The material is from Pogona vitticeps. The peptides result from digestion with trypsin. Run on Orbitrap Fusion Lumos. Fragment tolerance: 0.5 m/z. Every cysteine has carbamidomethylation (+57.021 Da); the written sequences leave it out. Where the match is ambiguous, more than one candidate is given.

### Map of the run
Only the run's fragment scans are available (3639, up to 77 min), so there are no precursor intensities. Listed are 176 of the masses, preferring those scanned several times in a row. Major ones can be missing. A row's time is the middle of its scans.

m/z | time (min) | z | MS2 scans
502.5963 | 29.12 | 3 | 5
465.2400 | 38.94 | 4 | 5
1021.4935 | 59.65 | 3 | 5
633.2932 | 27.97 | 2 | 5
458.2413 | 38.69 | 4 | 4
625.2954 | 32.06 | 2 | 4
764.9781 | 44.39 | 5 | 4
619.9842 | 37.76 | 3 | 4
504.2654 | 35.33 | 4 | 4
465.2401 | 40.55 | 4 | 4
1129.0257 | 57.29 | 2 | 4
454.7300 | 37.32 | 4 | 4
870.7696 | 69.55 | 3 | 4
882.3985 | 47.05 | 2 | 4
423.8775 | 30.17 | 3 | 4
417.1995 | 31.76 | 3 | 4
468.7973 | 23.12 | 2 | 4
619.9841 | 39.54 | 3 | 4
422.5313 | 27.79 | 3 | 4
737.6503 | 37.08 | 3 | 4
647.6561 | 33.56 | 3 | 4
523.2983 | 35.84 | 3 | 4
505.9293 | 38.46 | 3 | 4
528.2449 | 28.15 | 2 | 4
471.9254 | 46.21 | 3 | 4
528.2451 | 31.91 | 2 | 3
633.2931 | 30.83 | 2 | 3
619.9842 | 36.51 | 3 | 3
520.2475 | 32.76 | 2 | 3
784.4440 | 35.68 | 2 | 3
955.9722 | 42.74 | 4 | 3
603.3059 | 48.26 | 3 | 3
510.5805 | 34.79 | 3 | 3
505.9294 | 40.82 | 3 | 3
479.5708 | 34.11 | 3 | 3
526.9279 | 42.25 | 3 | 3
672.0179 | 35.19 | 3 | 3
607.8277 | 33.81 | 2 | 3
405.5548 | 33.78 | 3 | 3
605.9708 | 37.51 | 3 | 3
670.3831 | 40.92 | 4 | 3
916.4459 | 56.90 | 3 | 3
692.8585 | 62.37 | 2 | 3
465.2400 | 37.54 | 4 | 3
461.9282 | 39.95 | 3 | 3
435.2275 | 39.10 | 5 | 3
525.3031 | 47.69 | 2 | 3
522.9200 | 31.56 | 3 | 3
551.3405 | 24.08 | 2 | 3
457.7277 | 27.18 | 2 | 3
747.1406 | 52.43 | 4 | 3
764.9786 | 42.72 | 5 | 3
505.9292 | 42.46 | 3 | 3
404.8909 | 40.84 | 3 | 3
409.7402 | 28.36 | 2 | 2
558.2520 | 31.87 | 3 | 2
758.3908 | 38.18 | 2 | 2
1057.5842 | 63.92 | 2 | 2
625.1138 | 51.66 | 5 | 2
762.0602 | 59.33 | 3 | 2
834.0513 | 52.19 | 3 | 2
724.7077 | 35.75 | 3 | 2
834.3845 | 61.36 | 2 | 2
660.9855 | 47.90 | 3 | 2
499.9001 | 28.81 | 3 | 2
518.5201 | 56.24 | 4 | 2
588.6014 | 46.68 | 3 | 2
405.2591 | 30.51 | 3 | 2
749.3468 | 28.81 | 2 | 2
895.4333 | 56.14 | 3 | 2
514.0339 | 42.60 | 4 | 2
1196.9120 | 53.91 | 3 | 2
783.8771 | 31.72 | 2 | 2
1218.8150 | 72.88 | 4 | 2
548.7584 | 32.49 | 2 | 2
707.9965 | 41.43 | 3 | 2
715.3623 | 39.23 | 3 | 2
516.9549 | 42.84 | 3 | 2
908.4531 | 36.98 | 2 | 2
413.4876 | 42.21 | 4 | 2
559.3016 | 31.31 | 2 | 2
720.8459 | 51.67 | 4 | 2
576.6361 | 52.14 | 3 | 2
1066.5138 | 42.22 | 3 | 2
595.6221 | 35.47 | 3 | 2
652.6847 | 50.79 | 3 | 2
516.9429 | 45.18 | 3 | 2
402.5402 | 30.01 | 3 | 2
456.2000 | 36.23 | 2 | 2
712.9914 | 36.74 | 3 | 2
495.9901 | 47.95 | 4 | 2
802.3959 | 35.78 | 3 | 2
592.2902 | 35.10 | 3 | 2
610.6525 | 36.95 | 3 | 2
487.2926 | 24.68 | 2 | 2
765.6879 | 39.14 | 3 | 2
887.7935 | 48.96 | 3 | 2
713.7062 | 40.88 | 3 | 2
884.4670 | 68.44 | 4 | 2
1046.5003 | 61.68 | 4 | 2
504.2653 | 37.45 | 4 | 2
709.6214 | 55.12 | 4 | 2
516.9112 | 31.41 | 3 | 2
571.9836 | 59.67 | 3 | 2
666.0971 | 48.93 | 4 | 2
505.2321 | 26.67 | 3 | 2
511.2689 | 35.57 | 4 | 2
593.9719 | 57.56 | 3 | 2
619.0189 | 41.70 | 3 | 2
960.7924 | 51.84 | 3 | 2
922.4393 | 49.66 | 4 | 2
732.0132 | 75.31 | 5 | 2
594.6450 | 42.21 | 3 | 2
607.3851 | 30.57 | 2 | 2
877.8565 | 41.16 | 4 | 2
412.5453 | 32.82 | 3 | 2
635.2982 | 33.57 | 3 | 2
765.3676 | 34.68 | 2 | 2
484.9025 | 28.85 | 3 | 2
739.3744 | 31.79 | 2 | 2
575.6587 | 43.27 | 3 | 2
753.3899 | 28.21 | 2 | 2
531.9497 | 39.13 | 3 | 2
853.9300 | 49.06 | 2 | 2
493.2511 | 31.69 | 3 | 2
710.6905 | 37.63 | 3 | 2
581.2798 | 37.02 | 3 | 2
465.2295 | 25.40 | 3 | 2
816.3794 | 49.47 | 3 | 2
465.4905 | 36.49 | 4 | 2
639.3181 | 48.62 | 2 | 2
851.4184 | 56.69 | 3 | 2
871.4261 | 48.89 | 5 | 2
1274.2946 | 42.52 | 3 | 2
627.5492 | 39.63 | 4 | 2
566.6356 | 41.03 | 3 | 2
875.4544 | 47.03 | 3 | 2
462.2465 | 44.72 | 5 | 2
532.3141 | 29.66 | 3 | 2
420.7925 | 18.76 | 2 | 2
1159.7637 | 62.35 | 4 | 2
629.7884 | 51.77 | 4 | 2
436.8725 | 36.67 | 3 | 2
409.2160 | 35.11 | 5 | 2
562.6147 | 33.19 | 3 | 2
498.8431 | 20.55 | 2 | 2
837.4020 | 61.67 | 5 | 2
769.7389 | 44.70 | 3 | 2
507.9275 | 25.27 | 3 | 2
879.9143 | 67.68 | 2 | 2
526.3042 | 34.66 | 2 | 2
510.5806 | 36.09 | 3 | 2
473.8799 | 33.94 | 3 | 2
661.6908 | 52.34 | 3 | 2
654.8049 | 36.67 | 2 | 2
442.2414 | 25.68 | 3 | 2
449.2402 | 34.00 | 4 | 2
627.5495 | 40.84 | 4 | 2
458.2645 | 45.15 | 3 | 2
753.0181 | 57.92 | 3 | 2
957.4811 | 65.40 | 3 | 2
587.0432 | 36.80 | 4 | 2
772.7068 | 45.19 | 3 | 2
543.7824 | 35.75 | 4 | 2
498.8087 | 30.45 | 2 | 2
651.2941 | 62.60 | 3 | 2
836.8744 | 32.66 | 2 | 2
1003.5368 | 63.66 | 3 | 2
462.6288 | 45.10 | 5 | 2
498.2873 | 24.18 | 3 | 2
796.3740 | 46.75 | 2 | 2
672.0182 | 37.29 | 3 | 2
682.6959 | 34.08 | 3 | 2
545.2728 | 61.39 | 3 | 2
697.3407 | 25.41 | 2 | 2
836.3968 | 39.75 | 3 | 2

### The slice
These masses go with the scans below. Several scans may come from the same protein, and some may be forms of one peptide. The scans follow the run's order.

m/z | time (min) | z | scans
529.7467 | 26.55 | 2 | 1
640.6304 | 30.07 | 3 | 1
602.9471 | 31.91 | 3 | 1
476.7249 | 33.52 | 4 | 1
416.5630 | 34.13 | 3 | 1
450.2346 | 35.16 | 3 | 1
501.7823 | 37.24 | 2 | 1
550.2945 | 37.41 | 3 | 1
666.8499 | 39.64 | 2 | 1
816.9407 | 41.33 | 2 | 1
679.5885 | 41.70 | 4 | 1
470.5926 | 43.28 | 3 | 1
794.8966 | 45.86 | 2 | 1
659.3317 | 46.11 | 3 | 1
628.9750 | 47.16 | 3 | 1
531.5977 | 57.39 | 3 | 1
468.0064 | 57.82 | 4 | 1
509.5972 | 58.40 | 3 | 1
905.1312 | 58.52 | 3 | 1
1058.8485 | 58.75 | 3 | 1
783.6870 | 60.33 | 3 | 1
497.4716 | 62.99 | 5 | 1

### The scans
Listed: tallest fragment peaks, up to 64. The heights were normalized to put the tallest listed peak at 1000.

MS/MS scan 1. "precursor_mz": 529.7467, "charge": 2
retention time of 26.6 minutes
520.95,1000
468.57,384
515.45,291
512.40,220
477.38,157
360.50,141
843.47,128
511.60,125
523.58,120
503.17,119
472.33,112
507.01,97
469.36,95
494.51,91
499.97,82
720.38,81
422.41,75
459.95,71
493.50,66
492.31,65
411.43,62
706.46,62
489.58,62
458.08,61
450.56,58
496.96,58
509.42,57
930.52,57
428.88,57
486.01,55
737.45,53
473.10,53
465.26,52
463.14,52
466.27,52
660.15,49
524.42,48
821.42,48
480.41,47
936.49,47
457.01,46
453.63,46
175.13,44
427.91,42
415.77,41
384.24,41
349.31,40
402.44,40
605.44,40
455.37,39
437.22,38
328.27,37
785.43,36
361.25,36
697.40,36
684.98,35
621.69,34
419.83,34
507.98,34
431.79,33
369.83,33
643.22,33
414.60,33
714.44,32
Peptide matches:
* QSHRIDTDS (very strong, 99%)
Source protein: DnaJ homolog subfamily C member 11 (DNAJC11, A0A6J0U6S8)
Peak identities:
ion	m/z
y4	437.22
b8(2+)	477.38
b4-17	492.31
b4	509.42
p-18(2+)	520.95
y6	706.46
b6-17	720.38
b6	737.45
b7-17	821.42
y7	843.47
y8	930.52
b8-17	936.49

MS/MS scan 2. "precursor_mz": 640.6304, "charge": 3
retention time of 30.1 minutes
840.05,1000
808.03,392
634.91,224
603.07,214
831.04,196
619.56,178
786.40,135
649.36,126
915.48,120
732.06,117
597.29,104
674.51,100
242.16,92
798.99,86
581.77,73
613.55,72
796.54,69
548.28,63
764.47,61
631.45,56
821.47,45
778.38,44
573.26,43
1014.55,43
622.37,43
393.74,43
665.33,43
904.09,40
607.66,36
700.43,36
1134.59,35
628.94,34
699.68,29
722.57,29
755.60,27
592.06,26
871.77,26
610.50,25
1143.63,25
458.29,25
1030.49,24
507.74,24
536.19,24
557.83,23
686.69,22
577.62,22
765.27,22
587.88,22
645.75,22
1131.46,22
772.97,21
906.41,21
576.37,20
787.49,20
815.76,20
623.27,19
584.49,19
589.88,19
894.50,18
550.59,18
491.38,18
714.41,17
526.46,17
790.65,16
Peptide matches:
* LKSEDGM[Oxidation]EVEHTGTQSR (very strong, 99%)
Source protein: Neuroblast differentiation-associated protein AHNAK (AHNAK, A0ABM5F573)
Peak identities:
ion	m/z
b2	242.16
y7(2+)	393.74
y9(2+)	507.74
y5	548.28
b5	573.26
y16-18(3+) or y16-17(3+)	597.29
y16(3+)	603.07
p-18(3+)	634.91
y11(2+)	645.75
y6	649.36
y12(2+)	674.51
y13(2+)	732.06
y7	786.40
y7 13C	787.49
y14(2+)	796.54
y15-18(2+)	831.04
y15(2+)	840.05
y16(2+)	904.09
b8	906.41
y8	915.48
y9	1014.55
b10	1134.59
y10	1143.63

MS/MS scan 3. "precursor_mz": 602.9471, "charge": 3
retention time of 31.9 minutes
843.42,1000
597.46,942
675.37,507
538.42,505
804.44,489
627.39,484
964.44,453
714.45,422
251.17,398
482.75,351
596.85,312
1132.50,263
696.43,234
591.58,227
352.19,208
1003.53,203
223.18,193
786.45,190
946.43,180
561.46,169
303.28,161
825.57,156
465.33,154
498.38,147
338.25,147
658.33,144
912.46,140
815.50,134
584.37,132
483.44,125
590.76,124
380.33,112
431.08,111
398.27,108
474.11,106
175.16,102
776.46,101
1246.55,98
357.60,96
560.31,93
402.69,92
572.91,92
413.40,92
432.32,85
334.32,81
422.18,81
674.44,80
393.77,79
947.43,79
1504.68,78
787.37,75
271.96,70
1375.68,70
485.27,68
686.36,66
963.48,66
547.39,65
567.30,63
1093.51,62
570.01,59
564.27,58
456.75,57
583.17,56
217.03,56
Peptide matches:
* VVQMQGGMDWNEEKR (very strong, 99%)
Source protein: Nuclear receptor-binding protein 2 isoform X3 (NRBP2, A0ABM5GD84)
Peak identities:
ion	m/z
y1	175.16
y2	303.28
y5(2+)	338.25
y3	432.32
b9(2+)	474.11
y4	561.46
y14(3+)	570.01
y9(2+)	583.17
p-18(3+)	596.85
y5-17	658.33
y5	675.37
y6-18	843.42
b9	946.43
b9 13C	947.43
b10	1132.50
b11	1246.55
b12	1375.68
b13	1504.68

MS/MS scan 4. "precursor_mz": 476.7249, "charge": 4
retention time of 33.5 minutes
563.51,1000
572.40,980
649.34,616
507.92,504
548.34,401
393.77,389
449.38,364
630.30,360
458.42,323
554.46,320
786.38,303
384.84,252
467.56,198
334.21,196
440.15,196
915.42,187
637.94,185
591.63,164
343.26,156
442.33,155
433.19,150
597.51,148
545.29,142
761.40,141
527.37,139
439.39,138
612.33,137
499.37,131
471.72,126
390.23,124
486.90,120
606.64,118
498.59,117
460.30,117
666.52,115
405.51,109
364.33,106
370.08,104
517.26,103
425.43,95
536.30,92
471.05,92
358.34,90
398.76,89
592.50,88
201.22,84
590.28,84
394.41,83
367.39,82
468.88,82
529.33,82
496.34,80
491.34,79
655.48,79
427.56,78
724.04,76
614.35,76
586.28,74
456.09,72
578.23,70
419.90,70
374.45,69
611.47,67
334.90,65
Compared with scan 2, this peptide measures about 16.00 Da lighter. Shared peaks include scan 2's y5, y6, y7, y7(2+), y8 and y9(2+). Shifted by that mass, divided by the ion's charge: that scan's y11(2+) to 637.94, y12(2+) to 666.52, y13(2+) to 724.04.
Peptide matches:
* LKSEDGMEVEHTGTQSR (very strong, 99%)
Source protein: Neuroblast differentiation-associated protein AHNAK (AHNAK, A0ABM5F573)
Peak identities:
ion	m/z
y3	390.23
y7(2+)	393.77
y8-18(2+)	449.38
y8(2+)	458.42
y4	491.34
y9(2+)	507.92
a5	545.29
y5	548.34
y10(2+)	572.40
b6-18	612.33
b6	630.30
y11(2+)	637.94
y6	649.34
y12(2+)	666.52
y13(2+)	724.04
b7	761.40
y7	786.38
y8	915.42

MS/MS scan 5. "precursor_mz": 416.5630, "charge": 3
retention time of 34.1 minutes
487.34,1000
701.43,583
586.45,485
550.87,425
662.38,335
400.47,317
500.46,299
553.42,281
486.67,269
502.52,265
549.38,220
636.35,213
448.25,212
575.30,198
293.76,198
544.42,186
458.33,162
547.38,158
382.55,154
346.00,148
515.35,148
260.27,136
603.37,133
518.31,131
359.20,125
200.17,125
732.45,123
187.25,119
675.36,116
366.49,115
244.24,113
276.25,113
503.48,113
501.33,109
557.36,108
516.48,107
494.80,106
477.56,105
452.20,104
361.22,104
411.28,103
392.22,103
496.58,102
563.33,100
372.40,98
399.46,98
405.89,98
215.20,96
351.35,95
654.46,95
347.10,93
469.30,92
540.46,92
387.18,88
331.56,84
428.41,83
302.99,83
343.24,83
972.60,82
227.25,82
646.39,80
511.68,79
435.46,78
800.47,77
Peptide matches:
* FKGDVDVSRPK (very strong, 99%)
Source protein: Neuroblast differentiation-associated protein AHNAK (AHNAK, A0ABM5F573)
Peak identities:
ion	m/z
y2-17	227.25
y2	244.24
b2	276.25
y5(2+)	293.76
y6(2+)	351.35
b7-18(2+)	372.40
y3	400.47
b4	448.25
y8(2+)	458.33
y4-18	469.30
y4	487.34
b5	547.38
y10(2+)	550.87
y5	586.45
b6	662.38
y6	701.43
y7	800.47
y9	972.60

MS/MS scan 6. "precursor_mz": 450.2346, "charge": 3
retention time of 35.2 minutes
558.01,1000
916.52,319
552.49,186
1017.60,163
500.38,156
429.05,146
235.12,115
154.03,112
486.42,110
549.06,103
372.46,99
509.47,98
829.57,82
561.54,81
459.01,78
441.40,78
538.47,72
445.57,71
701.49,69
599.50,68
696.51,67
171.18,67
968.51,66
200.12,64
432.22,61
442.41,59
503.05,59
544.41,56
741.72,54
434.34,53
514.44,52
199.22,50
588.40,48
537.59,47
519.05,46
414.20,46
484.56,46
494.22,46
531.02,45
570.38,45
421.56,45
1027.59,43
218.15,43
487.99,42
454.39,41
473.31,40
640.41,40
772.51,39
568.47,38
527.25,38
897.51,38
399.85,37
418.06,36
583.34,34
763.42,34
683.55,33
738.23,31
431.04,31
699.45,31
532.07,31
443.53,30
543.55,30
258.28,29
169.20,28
Peptide matches:
* SM[Oxidation]PTSGAIDRVAK (very strong, 99%)
Source protein: Phosphoglucomutase-1 isoform X2 (PGM1, A0A6J0URR4)
Peak identities:
ion	m/z
y2	218.15
b2	235.12
b8-18(2+) or y11(3+)	372.46
y4	473.31
y10-18(2+)	500.38
y10(2+)	509.47
y11-18(2+)	549.06
y11(2+)	558.01
y5-18	570.38
y5	588.40
y6	701.49
y7	772.51
y8	829.57
y9	916.52
y10	1017.60

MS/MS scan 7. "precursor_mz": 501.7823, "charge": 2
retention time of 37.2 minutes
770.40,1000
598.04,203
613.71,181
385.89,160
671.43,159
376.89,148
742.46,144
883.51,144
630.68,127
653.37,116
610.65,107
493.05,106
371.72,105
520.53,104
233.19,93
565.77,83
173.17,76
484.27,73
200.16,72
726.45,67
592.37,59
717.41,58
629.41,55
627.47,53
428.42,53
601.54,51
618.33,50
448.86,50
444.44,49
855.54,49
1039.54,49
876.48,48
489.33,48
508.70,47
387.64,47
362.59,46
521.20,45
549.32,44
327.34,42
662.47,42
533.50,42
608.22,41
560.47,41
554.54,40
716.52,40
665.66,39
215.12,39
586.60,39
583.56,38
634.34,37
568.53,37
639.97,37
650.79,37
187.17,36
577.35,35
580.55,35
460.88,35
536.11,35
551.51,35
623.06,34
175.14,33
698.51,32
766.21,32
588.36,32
Peptide matches:
* TGRTGPTVIT (strong, 90%)
Source protein: Phosphoglucomutase-1 isoform X2 (PGM1, A0A6J0URR4)
Peak identities:
ion	m/z
y2-18	215.12
y2	233.19
b8-18(2+)	376.89
b8(2+)	385.89
p-18(2+)	493.05
b7-18	653.37
b7	671.43
a8	742.46
b8	770.40
b9	883.51

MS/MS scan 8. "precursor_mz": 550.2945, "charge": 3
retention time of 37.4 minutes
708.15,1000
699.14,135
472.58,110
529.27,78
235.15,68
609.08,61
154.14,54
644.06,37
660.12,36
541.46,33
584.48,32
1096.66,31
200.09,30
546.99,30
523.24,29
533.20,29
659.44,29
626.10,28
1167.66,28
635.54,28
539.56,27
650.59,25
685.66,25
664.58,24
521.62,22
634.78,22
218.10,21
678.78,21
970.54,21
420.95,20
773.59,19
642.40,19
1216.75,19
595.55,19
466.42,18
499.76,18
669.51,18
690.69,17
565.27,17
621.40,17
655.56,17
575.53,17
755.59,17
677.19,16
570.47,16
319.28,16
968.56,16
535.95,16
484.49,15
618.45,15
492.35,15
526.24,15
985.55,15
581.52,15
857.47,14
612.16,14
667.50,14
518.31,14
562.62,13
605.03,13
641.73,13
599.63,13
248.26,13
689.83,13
Relative to scan 6, this peptide measures about 300.18 Da heavier. The peaks in common include scan 6's b2. Shifted by that mass, divided by the ion's charge: that scan's y10(2+) to 659.44 (y13(2+) here), y11(2+) to 708.15 (y14(2+) here).
Peptide matches:
* SM[Oxidation]PTSGAIDRVAKATK (very strong, 99%)
Source protein: Phosphoglucomutase-1 isoform X2 (PGM1, A0A6J0URR4)
Peak identities:
ion	m/z
b2	235.15
y14(3+)	472.58
y15(3+)	521.62
y12(2+)	609.08
y13-18(2+)	650.59
y13(2+)	659.44
y14-18(2+)	699.14
y14(2+)	708.15

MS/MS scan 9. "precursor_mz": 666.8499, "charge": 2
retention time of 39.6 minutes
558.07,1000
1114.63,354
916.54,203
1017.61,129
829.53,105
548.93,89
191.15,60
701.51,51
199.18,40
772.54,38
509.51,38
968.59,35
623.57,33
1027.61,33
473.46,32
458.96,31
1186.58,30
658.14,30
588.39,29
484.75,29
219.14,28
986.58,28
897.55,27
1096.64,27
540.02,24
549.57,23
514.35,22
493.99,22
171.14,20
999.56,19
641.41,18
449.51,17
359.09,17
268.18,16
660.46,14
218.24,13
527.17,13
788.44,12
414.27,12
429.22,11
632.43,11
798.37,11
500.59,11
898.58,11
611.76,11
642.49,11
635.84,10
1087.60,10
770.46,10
Compared with scan 6, this peptide measures about 16.00 Da lighter. Shared peaks include scan 6's y5, y6, y7, y8, y9, y10, y10(2+) and y11(2+). Moved by the same mass: scan 6's b2 to 219.14.
Peptide matches:
* SMPTSGAIDRVAK (very strong, 99%)
Source protein: Phosphoglucomutase-1 isoform X2 (PGM1, A0A6J0URR4)
Peak identities:
ion	m/z
a2	191.15
b2	219.14
y9(2+)	458.96
y4	473.46
y10(2+)	509.51
y11-18(2+)	548.93
y11(2+)	558.07
y5	588.39
y12(2+)	623.57
y6	701.51
y7	772.54
y8	829.53
y9	916.54
y10	1017.61
y11-18	1096.64
y11	1114.63
b12	1186.58

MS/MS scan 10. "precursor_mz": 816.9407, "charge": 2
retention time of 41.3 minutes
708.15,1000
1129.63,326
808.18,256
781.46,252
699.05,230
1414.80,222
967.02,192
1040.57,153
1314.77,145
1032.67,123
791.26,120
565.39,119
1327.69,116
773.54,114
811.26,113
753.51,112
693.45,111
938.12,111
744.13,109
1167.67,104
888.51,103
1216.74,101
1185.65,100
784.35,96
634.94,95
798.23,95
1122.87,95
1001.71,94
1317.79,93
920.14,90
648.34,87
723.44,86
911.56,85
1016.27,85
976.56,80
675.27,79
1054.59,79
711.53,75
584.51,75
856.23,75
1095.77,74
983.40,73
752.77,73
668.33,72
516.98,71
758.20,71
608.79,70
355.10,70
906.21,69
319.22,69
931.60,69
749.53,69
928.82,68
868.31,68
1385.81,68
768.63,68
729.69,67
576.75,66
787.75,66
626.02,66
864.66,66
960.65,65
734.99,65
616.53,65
Relative to scan 9, the neutral mass is about 300.18 Da heavier. Shifted by that mass: that scan's y4 to 773.54 (y7 here), y5 to 888.51 (y8 here), y6 to 1001.71 (y9 here), y8 to 1129.63 (y11 here), y9 to 1216.74 (y12 here).
Peptide matches:
* SMPTSGAIDRVAKATK (very strong, 99%)
Source protein: Phosphoglucomutase-1 isoform X2 (PGM1, A0A6J0URR4)
Peak identities:
ion	m/z
y3	319.22
y11(2+)	565.39
y12(2+)	608.79
b14(2+)	693.45
y14-18(2+)	699.05
y14(2+)	708.15
b15(2+)	744.13
y7	773.54
p-18(2+)	808.18
y8	888.51
y9	1001.71
y10-18	1054.59
y11	1129.63
y12	1216.74
b13	1314.77
y13	1317.79
b14	1385.81
y14	1414.80

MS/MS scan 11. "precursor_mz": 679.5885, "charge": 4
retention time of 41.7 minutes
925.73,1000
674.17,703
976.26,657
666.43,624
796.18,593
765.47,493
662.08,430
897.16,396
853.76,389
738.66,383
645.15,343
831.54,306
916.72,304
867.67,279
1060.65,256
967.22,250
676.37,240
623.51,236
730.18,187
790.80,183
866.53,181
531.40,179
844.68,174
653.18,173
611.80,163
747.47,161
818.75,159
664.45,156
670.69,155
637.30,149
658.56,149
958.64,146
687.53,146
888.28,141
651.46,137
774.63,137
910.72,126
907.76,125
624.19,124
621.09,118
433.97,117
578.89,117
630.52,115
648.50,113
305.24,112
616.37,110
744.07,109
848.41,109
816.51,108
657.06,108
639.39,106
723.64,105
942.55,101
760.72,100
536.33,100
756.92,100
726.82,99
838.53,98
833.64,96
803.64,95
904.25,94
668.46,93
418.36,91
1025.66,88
Peptide matches:
* TKGSYEVTGSDDETGKTQGSGVLLASK (very strong, 99%)
Source protein: Neuroblast differentiation-associated protein AHNAK (AHNAK, A0ABM5F573)
Peak identities:
ion	m/z
y3	305.24
y4	418.36
b8(2+)	433.97
y5	531.40
y13(2+)	623.51
y6	630.52
b6	666.43
y14(2+)	674.17
y7	687.53
y15(2+)	738.66
b7-18	747.47
b7	765.47
y8	774.63
y16(2+)	796.18
y9	831.54
a8	838.53
y17(2+)	853.76
b8	866.53
y18(2+)	897.16
y19(2+)	925.73
y10-17	942.55
y20(2+)	976.26
y21(2+)	1025.66
y11	1060.65

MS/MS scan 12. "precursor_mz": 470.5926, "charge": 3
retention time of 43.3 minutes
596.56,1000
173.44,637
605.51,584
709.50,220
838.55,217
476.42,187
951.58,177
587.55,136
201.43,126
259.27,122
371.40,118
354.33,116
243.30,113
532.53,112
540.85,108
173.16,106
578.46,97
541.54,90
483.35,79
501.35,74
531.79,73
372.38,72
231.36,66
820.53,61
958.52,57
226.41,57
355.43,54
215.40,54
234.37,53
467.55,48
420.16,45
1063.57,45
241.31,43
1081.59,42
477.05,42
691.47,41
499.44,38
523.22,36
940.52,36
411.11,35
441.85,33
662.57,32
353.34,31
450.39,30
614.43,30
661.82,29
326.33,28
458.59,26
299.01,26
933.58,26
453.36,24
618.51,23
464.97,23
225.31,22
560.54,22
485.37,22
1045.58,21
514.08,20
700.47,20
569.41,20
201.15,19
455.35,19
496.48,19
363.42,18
Peptide matches:
* SLEELELPKHSK (very strong, 99%)
Source protein: Phosphorylase b kinase regulatory subunit (PHKB, A0ABM5EV86)
Peak identities:
ion	m/z
a2	173.44
b2	201.43
y2	234.37
y3-18	353.34
y3-17	354.33
y3	371.40
y8(2+)	476.42
y4	499.44
y9(2+)	540.85
y5-18	578.46
y5	596.56
y10(2+)	605.51
y6	709.50
y7	838.55
y8	951.58

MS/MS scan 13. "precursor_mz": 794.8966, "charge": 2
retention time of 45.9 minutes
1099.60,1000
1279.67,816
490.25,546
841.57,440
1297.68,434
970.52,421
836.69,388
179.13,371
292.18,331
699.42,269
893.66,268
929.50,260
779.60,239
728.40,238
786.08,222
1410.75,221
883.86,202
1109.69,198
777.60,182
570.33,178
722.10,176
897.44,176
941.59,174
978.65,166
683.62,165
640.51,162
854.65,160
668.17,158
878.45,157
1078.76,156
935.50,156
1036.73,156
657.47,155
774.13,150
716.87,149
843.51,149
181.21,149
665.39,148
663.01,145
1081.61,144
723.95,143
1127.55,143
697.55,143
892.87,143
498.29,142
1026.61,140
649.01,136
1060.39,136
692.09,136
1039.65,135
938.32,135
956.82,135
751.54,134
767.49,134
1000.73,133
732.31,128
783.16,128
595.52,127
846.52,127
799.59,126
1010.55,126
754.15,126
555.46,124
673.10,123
Peptide matches:
* AVTEGAKAIEEPTIC (very strong, 99%)
Source protein: NADH-ubiquinone oxidoreductase 75 kDa subunit, mitochondrial (NDUFS1, A0ABM5EMY0)
Peak identities:
ion	m/z
y1	179.13
y2	292.18
y4	490.25
b7	657.47
b8	728.40
p-18(2+)	786.08
b9	841.57
b10	970.52
b11-18	1081.61
b11	1099.60
b13-18	1279.67
b13	1297.68
b14	1410.75

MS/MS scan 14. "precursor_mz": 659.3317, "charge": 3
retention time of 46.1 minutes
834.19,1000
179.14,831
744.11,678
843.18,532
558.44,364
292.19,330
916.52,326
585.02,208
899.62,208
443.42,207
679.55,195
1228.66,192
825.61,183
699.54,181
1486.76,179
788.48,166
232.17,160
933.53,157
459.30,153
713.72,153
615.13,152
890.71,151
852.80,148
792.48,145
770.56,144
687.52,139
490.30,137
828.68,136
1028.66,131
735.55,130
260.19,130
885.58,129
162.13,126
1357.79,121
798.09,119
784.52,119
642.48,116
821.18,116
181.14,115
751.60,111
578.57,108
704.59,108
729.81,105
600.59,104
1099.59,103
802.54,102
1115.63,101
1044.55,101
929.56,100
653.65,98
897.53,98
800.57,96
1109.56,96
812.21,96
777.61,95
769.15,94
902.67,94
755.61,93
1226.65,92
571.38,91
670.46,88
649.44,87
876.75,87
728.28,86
Compared with scan 13, this peptide measures about 387.19 Da heavier. Shared peaks include that scan's y1, y2 and y4. Moved by the same mass: that scan's b7 to 1044.55 (b10 here), b8 to 1115.63 (b11 here), b9 to 1228.66 (b12 here), b10 to 1357.79 (b13 here), b11 to 1486.76 (b14 here).
Peptide matches:
* CVKAVTEGAKAIEEPTIC (very strong, 99%)
Source protein: NADH-ubiquinone oxidoreductase 75 kDa subunit, mitochondrial (NDUFS1, A0ABM5EMY0)
Peak identities:
ion	m/z
y1	179.14
a2	232.17
b2	260.19
y2	292.19
b4	459.30
y4	490.30
b11(2+) or b5	558.44
b12(2+)	615.13
b6-17	642.48
p-18(3+)	653.65
b13-18(2+)	670.46
b13(2+)	679.55
b14(2+)	744.11
b7	788.48
b15(2+)	792.48
b16-18(2+)	834.19
b16(2+)	843.18
b17-18(2+)	890.71
b17(2+) or y17-18(2+)	899.62
b9	916.52
b10	1044.55
b11	1115.63
b12	1228.66
b13	1357.79
b14	1486.76

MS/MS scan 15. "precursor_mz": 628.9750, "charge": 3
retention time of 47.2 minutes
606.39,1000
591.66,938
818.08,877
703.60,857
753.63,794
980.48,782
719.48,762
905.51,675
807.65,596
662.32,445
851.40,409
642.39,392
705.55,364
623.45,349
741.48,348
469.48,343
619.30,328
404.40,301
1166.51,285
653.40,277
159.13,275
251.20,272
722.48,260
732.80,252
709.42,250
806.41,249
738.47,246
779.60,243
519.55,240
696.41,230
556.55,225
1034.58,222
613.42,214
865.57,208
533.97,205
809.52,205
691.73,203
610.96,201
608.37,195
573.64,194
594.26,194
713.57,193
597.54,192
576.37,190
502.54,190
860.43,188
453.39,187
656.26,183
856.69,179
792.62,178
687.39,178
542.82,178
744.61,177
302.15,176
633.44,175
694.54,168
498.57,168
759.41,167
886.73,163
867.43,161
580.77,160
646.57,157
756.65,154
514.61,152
Peptide matches:
* LHEDINEEWISDKTR (very strong, 99%)
Source protein: NADH-ubiquinone oxidoreductase 75 kDa subunit, mitochondrial (NDUFS1, A0ABM5EMY0)
Peak identities:
ion	m/z
imm. W	159.13
b2	251.20
y3	404.40
y7(2+)	453.39
y14(3+)	591.66
y5	606.39
b5	608.37
y6	719.48
b6	722.48
b12(2+)	741.48
y12(2+)	753.63
y13(2+)	818.08
b7	851.40
y14(2+)	886.73
y7	905.51
b8	980.48
y8	1034.58
b9	1166.51

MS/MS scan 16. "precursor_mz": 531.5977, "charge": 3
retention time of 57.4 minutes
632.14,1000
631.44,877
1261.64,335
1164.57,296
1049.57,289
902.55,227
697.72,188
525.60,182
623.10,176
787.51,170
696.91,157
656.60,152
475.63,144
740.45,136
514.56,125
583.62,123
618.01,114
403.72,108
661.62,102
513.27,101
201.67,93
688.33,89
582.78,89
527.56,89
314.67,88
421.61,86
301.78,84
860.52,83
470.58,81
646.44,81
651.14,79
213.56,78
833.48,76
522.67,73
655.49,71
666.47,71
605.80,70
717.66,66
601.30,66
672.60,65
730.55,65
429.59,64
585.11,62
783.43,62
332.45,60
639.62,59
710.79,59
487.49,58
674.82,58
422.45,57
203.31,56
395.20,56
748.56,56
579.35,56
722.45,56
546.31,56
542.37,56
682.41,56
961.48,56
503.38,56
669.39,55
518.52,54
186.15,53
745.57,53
Peptide matches:
* ISMPDFDMNLKGPK (very strong, 99%)
Source protein: Neuroblast differentiation-associated protein AHNAK (AHNAK, A0ABM5F573)
Peak identities:
ion	m/z
y8(3+)	301.78
b7(2+)	403.72
y11(3+)	421.61
y5	542.37
b10(2+) or y10(2+)	582.78
y11(2+)	631.44
y6	656.60
b12-18(2+)	666.47
y12-17(2+) or y12-18(2+)	688.33
y12(2+)	696.91
y13(2+)	740.45
y7	787.51
y8	902.55
y9	1049.57
b10 or y10	1164.57
y11	1261.64

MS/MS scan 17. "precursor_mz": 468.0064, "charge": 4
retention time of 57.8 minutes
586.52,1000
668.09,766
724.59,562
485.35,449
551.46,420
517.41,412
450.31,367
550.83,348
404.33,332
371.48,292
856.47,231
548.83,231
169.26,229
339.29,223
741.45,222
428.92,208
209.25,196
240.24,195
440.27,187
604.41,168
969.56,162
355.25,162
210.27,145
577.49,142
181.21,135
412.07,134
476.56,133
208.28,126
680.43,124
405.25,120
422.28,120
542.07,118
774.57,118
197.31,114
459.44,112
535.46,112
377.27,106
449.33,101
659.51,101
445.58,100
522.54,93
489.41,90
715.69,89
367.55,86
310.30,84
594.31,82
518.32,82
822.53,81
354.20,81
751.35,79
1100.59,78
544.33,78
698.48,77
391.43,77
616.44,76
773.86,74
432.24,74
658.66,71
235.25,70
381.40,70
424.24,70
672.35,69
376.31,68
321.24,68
Peptide matches:
* QPPVLYAMLDHSRLTK (very strong, 99%)
Source protein: Myelin protein P0 (MPZ, A0A6J0U461)
Peak identities:
ion	m/z
y3(2+)	181.21
y6(2+)	371.48
y10(3+)	391.43
b4-18	404.33
b4	422.28
y7(2+)	428.92
y11(3+)	445.58
y8(2+)	485.35
y4	517.41
b5 or b14-18(3+)	535.46
y14(3+)	548.83
y9(2+)	550.83
y10-18(2+)	577.49
y10(2+)	586.52
y5	604.41
y11(2+)	668.09
b6-18	680.43
b6	698.48
y12(2+)	724.59
y6	741.45
b7-18	751.35
y13(2+)	773.86
y14(2+)	822.53
y7	856.47
y8	969.56
y9	1100.59

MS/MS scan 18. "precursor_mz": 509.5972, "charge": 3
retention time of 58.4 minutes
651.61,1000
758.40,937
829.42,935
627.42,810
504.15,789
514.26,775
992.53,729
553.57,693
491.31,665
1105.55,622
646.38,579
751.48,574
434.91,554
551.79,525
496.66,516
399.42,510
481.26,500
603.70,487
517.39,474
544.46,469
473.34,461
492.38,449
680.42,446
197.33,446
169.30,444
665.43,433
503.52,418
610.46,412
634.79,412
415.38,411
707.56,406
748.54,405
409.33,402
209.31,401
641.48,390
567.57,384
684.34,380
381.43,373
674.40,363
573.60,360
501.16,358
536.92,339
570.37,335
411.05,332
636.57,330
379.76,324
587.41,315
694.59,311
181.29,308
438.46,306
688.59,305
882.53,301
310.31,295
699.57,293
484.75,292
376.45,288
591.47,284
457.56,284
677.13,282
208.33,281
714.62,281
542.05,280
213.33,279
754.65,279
Against scan 17, the neutral mass is about 342.23 Da lighter. Moved by the same mass, divided by the ion's charge: that scan's y7 to 514.26 (y4 here), y8 to 627.42 (y5 here), y9 to 758.40 (y6 here), y9(2+) to 379.76 (y6(2+) here), y10(2+) to 415.38 (y7(2+) here).
Peptide matches:
* QPPVLYAMLDHSR (very strong, 99%)
Source protein: Myelin protein P0 (MPZ, A0A6J0U461)
Peak identities:
ion	m/z
b7-18(2+)	376.45
y6(2+)	379.76
y7(2+)	415.38
y11(3+)	434.91
y8(2+)	496.66
y4	514.26
y9(2+)	553.57
y5	627.42
y11(2+)	651.61
b12(2+)	677.13
y6	758.40
y7	829.42
y8	992.53
y9	1105.55

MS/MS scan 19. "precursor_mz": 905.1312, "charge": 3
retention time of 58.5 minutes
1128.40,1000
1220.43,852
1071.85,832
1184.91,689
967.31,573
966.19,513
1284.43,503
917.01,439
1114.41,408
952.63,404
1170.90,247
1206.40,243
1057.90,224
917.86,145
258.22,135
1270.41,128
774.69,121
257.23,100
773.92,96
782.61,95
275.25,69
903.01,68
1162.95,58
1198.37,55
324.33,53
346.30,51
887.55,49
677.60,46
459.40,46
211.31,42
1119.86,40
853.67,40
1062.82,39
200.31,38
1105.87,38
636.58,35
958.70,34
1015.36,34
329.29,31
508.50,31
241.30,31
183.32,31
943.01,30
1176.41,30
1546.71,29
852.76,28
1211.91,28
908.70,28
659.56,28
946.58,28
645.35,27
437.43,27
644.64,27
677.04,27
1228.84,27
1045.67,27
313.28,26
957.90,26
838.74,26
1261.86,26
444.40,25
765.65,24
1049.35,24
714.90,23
Peptide matches:
* TGERTNPMPSGRFDSAQVPLILAQQ (very strong, 99%)
Source protein: Alpha-sarcoglycan (SGCA, A0A6J0TQE4)
Peak identities:
ion	m/z
y2-18	257.23
y2-17	258.22
y2	275.25
y3-17	329.29
y3	346.30
y4	459.40
b6	659.56
b14(2+)	773.92
y7	782.61
b8	887.55
b17(2+)	917.01
b19(2+)	1015.36
b20(2+)	1071.85
b21(2+)	1128.40
b22(2+)	1184.91
b23(2+)	1220.43
b24(2+)	1284.43
b14	1546.71

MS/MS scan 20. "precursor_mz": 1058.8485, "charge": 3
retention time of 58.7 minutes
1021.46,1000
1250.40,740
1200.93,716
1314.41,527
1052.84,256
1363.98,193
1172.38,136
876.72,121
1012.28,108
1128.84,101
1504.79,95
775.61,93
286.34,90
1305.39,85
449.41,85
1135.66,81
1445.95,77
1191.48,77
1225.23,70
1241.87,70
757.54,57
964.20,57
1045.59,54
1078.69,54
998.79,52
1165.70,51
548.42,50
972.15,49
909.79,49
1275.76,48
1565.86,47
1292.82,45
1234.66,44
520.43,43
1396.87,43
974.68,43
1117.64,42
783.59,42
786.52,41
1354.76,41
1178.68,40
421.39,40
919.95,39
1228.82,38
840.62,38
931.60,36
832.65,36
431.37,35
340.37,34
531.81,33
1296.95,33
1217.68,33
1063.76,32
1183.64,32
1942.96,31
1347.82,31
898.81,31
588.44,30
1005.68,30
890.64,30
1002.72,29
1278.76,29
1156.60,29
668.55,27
Peptide matches:
* EGVYVKVGSTDPFTECLTEATSPNNRFR (very strong, 99%)
Source protein: Alpha-sarcoglycan (SGCA, A0A6J0TQE4)
Peak identities:
ion	m/z
b3	286.34
a4	421.39
b4-18	431.37
b4	449.41
a5	520.43
b5	548.42
b7-18	757.54
b7	775.61
y13(2+)	783.59
y6-17	786.52
b8	832.65
b16-18(2+) or y23(3+)	876.72
y7	890.64
y15(2+)	898.81
y24(3+)	909.79
y16(2+)	972.15
y8-17	974.68
b10-18	1002.72
y9-17	1045.59
b11-18	1117.64
y19(2+)	1128.84
b11	1135.66
y20(2+)	1172.38
y21(2+)	1200.93
y22(2+)	1250.40
y11-17	1275.76
y11	1292.82
y23-18(2+)	1305.39
y23(2+)	1314.41
y24(2+)	1363.98
y13	1565.86
y16	1942.96

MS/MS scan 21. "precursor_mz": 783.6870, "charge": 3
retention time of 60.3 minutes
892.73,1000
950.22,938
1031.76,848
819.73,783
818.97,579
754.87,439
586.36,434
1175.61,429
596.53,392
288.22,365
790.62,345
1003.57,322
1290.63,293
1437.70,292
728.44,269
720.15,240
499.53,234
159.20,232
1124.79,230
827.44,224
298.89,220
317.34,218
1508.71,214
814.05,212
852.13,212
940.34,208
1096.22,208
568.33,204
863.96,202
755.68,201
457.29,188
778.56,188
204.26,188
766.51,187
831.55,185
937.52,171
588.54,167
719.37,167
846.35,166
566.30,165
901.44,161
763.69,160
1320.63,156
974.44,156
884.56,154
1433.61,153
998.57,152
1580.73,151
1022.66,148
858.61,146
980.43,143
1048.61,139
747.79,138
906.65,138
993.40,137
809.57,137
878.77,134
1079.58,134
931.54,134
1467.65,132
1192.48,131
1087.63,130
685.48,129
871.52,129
Peptide matches:
* TGEYDFGAAFDGDGDRNMILGK (very strong, 99%)
Source protein: Phosphoglucomutase-1 isoform X2 (PGM1, A0A6J0URR4)
Peak identities:
ion	m/z
y3(2+) or b2	159.20
y2	204.26
b3	288.22
y3	317.34
b5	566.30
y11(2+)	588.54
y13(2+)	719.37
y14(2+)	754.87
y15(2+)	790.62
y16(2+)	818.97
y7	831.55
y17(2+)	892.73
y18(2+)	950.22
y9	1003.57
y19-18(2+)	1022.66
y19(2+)	1031.76
y20(2+)	1096.22
y21(2+)	1124.79
y11	1175.61
y12	1290.63
y13	1437.70
y14	1508.71

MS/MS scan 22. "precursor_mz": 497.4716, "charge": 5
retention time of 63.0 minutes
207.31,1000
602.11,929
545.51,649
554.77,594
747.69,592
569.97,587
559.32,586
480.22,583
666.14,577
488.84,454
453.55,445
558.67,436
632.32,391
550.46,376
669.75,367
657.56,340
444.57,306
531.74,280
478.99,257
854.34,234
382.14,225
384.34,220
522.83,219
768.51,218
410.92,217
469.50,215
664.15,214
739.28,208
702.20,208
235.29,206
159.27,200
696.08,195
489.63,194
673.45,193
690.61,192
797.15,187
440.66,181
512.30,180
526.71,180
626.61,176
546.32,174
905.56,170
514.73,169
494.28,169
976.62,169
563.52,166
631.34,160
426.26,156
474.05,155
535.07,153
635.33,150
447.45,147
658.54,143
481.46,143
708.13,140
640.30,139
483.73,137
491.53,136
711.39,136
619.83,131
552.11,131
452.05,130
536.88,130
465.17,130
Peptide matches:
* SFQNNWNVYKILAHVRPPTAK (very strong, 99%)
Source protein: ATP-dependent 6-phosphofructokinase (LOC110071755, A0ABM5FPD7)
Peak identities:
ion	m/z
imm. W	159.27
a2	207.31
b2	235.29
y12(3+)	444.57
y8(2+)	453.55
y9(2+)	488.84
y10(2+)	545.51
y15(3+)	569.97
y11(2+)	602.11
y12(2+)	666.14
y17(3+) or y6	669.75
y13(2+)	747.69
y7	768.51
y14(2+)	797.15
y15(2+)	854.34
y8	905.56
y9	976.62

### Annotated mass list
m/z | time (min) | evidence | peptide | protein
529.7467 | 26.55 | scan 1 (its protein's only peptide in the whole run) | QSHRIDTDS | DNAJC11 (rests on one peptide)
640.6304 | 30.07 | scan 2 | LKSEDGM[Oxidation]EVEHTGTQSR | AHNAK
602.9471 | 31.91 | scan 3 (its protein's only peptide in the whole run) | VVQMQGGMDWNEEKR | NRBP2 (rests on one peptide)
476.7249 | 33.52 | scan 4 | LKSEDGMEVEHTGTQSR | AHNAK
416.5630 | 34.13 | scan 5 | FKGDVDVSRPK | AHNAK
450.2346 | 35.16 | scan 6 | SM[Oxidation]PTSGAIDRVAK | PGM1
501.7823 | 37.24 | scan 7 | TGRTGPTVIT | PGM1
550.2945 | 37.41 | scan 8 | SM[Oxidation]PTSGAIDRVAKATK | PGM1
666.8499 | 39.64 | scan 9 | SMPTSGAIDRVAK | PGM1
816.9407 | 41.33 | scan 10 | SMPTSGAIDRVAKATK | PGM1
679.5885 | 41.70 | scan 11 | TKGSYEVTGSDDETGKTQGSGVLLASK | AHNAK
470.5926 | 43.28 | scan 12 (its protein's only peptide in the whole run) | SLEELELPKHSK | PHKB (rests on one peptide)
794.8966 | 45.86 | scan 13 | AVTEGAKAIEEPTIC | NDUFS1
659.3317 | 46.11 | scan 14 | CVKAVTEGAKAIEEPTIC | NDUFS1
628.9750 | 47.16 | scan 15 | LHEDINEEWISDKTR | NDUFS1
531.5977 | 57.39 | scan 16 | ISMPDFDMNLKGPK | AHNAK
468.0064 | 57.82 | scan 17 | QPPVLYAMLDHSRLTK | MPZ
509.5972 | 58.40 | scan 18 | QPPVLYAMLDHSR | MPZ
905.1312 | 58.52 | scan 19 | TGERTNPMPSGRFDSAQVPLILAQQ | SGCA
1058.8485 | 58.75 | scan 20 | EGVYVKVGSTDPFTECLTEATSPNNRFR | SGCA
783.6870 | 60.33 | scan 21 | TGEYDFGAAFDGDGDRNMILGK | PGM1
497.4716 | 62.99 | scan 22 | SFQNNWNVYKILAHVRPPTAK | ATP-dependent 6-phosphofructokinase (A0ABM5FPD7)

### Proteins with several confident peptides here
- Scans 2, 4, 5, 11 and 16: 4 peptides of Neuroblast differentiation-associated protein AHNAK (AHNAK, A0ABM5F573). These scans cover residues 135-151, 1432-1442, 3610-3623 and 5559-5585 of its 5616 residues.
- Scans 6, 7, 8, 9, 10 and 21: 4 peptides of Phosphoglucomutase-1 isoform X2 (PGM1, A0A6J0URR4). These scans cover residues 282-303, 338-353 and 557-566 of its 566 residues.
- Scans 13, 14 and 15: 3 peptides of NADH-ubiquinone oxidoreductase 75 kDa subunit, mitochondrial (NDUFS1, A0ABM5EMY0). These scans cover residues 278-292 and 711-728 of its 728 residues.
- Scans 17 and 18: 2 peptides of Myelin protein P0 (MPZ, A0A6J0U461). These scans cover residues 214-229 of its 248 residues.
- Scans 19 and 20: 2 peptides of Alpha-sarcoglycan (SGCA, A0A6J0TQE4). These scans cover residues 199-226 and 370-394 of its 394 residues.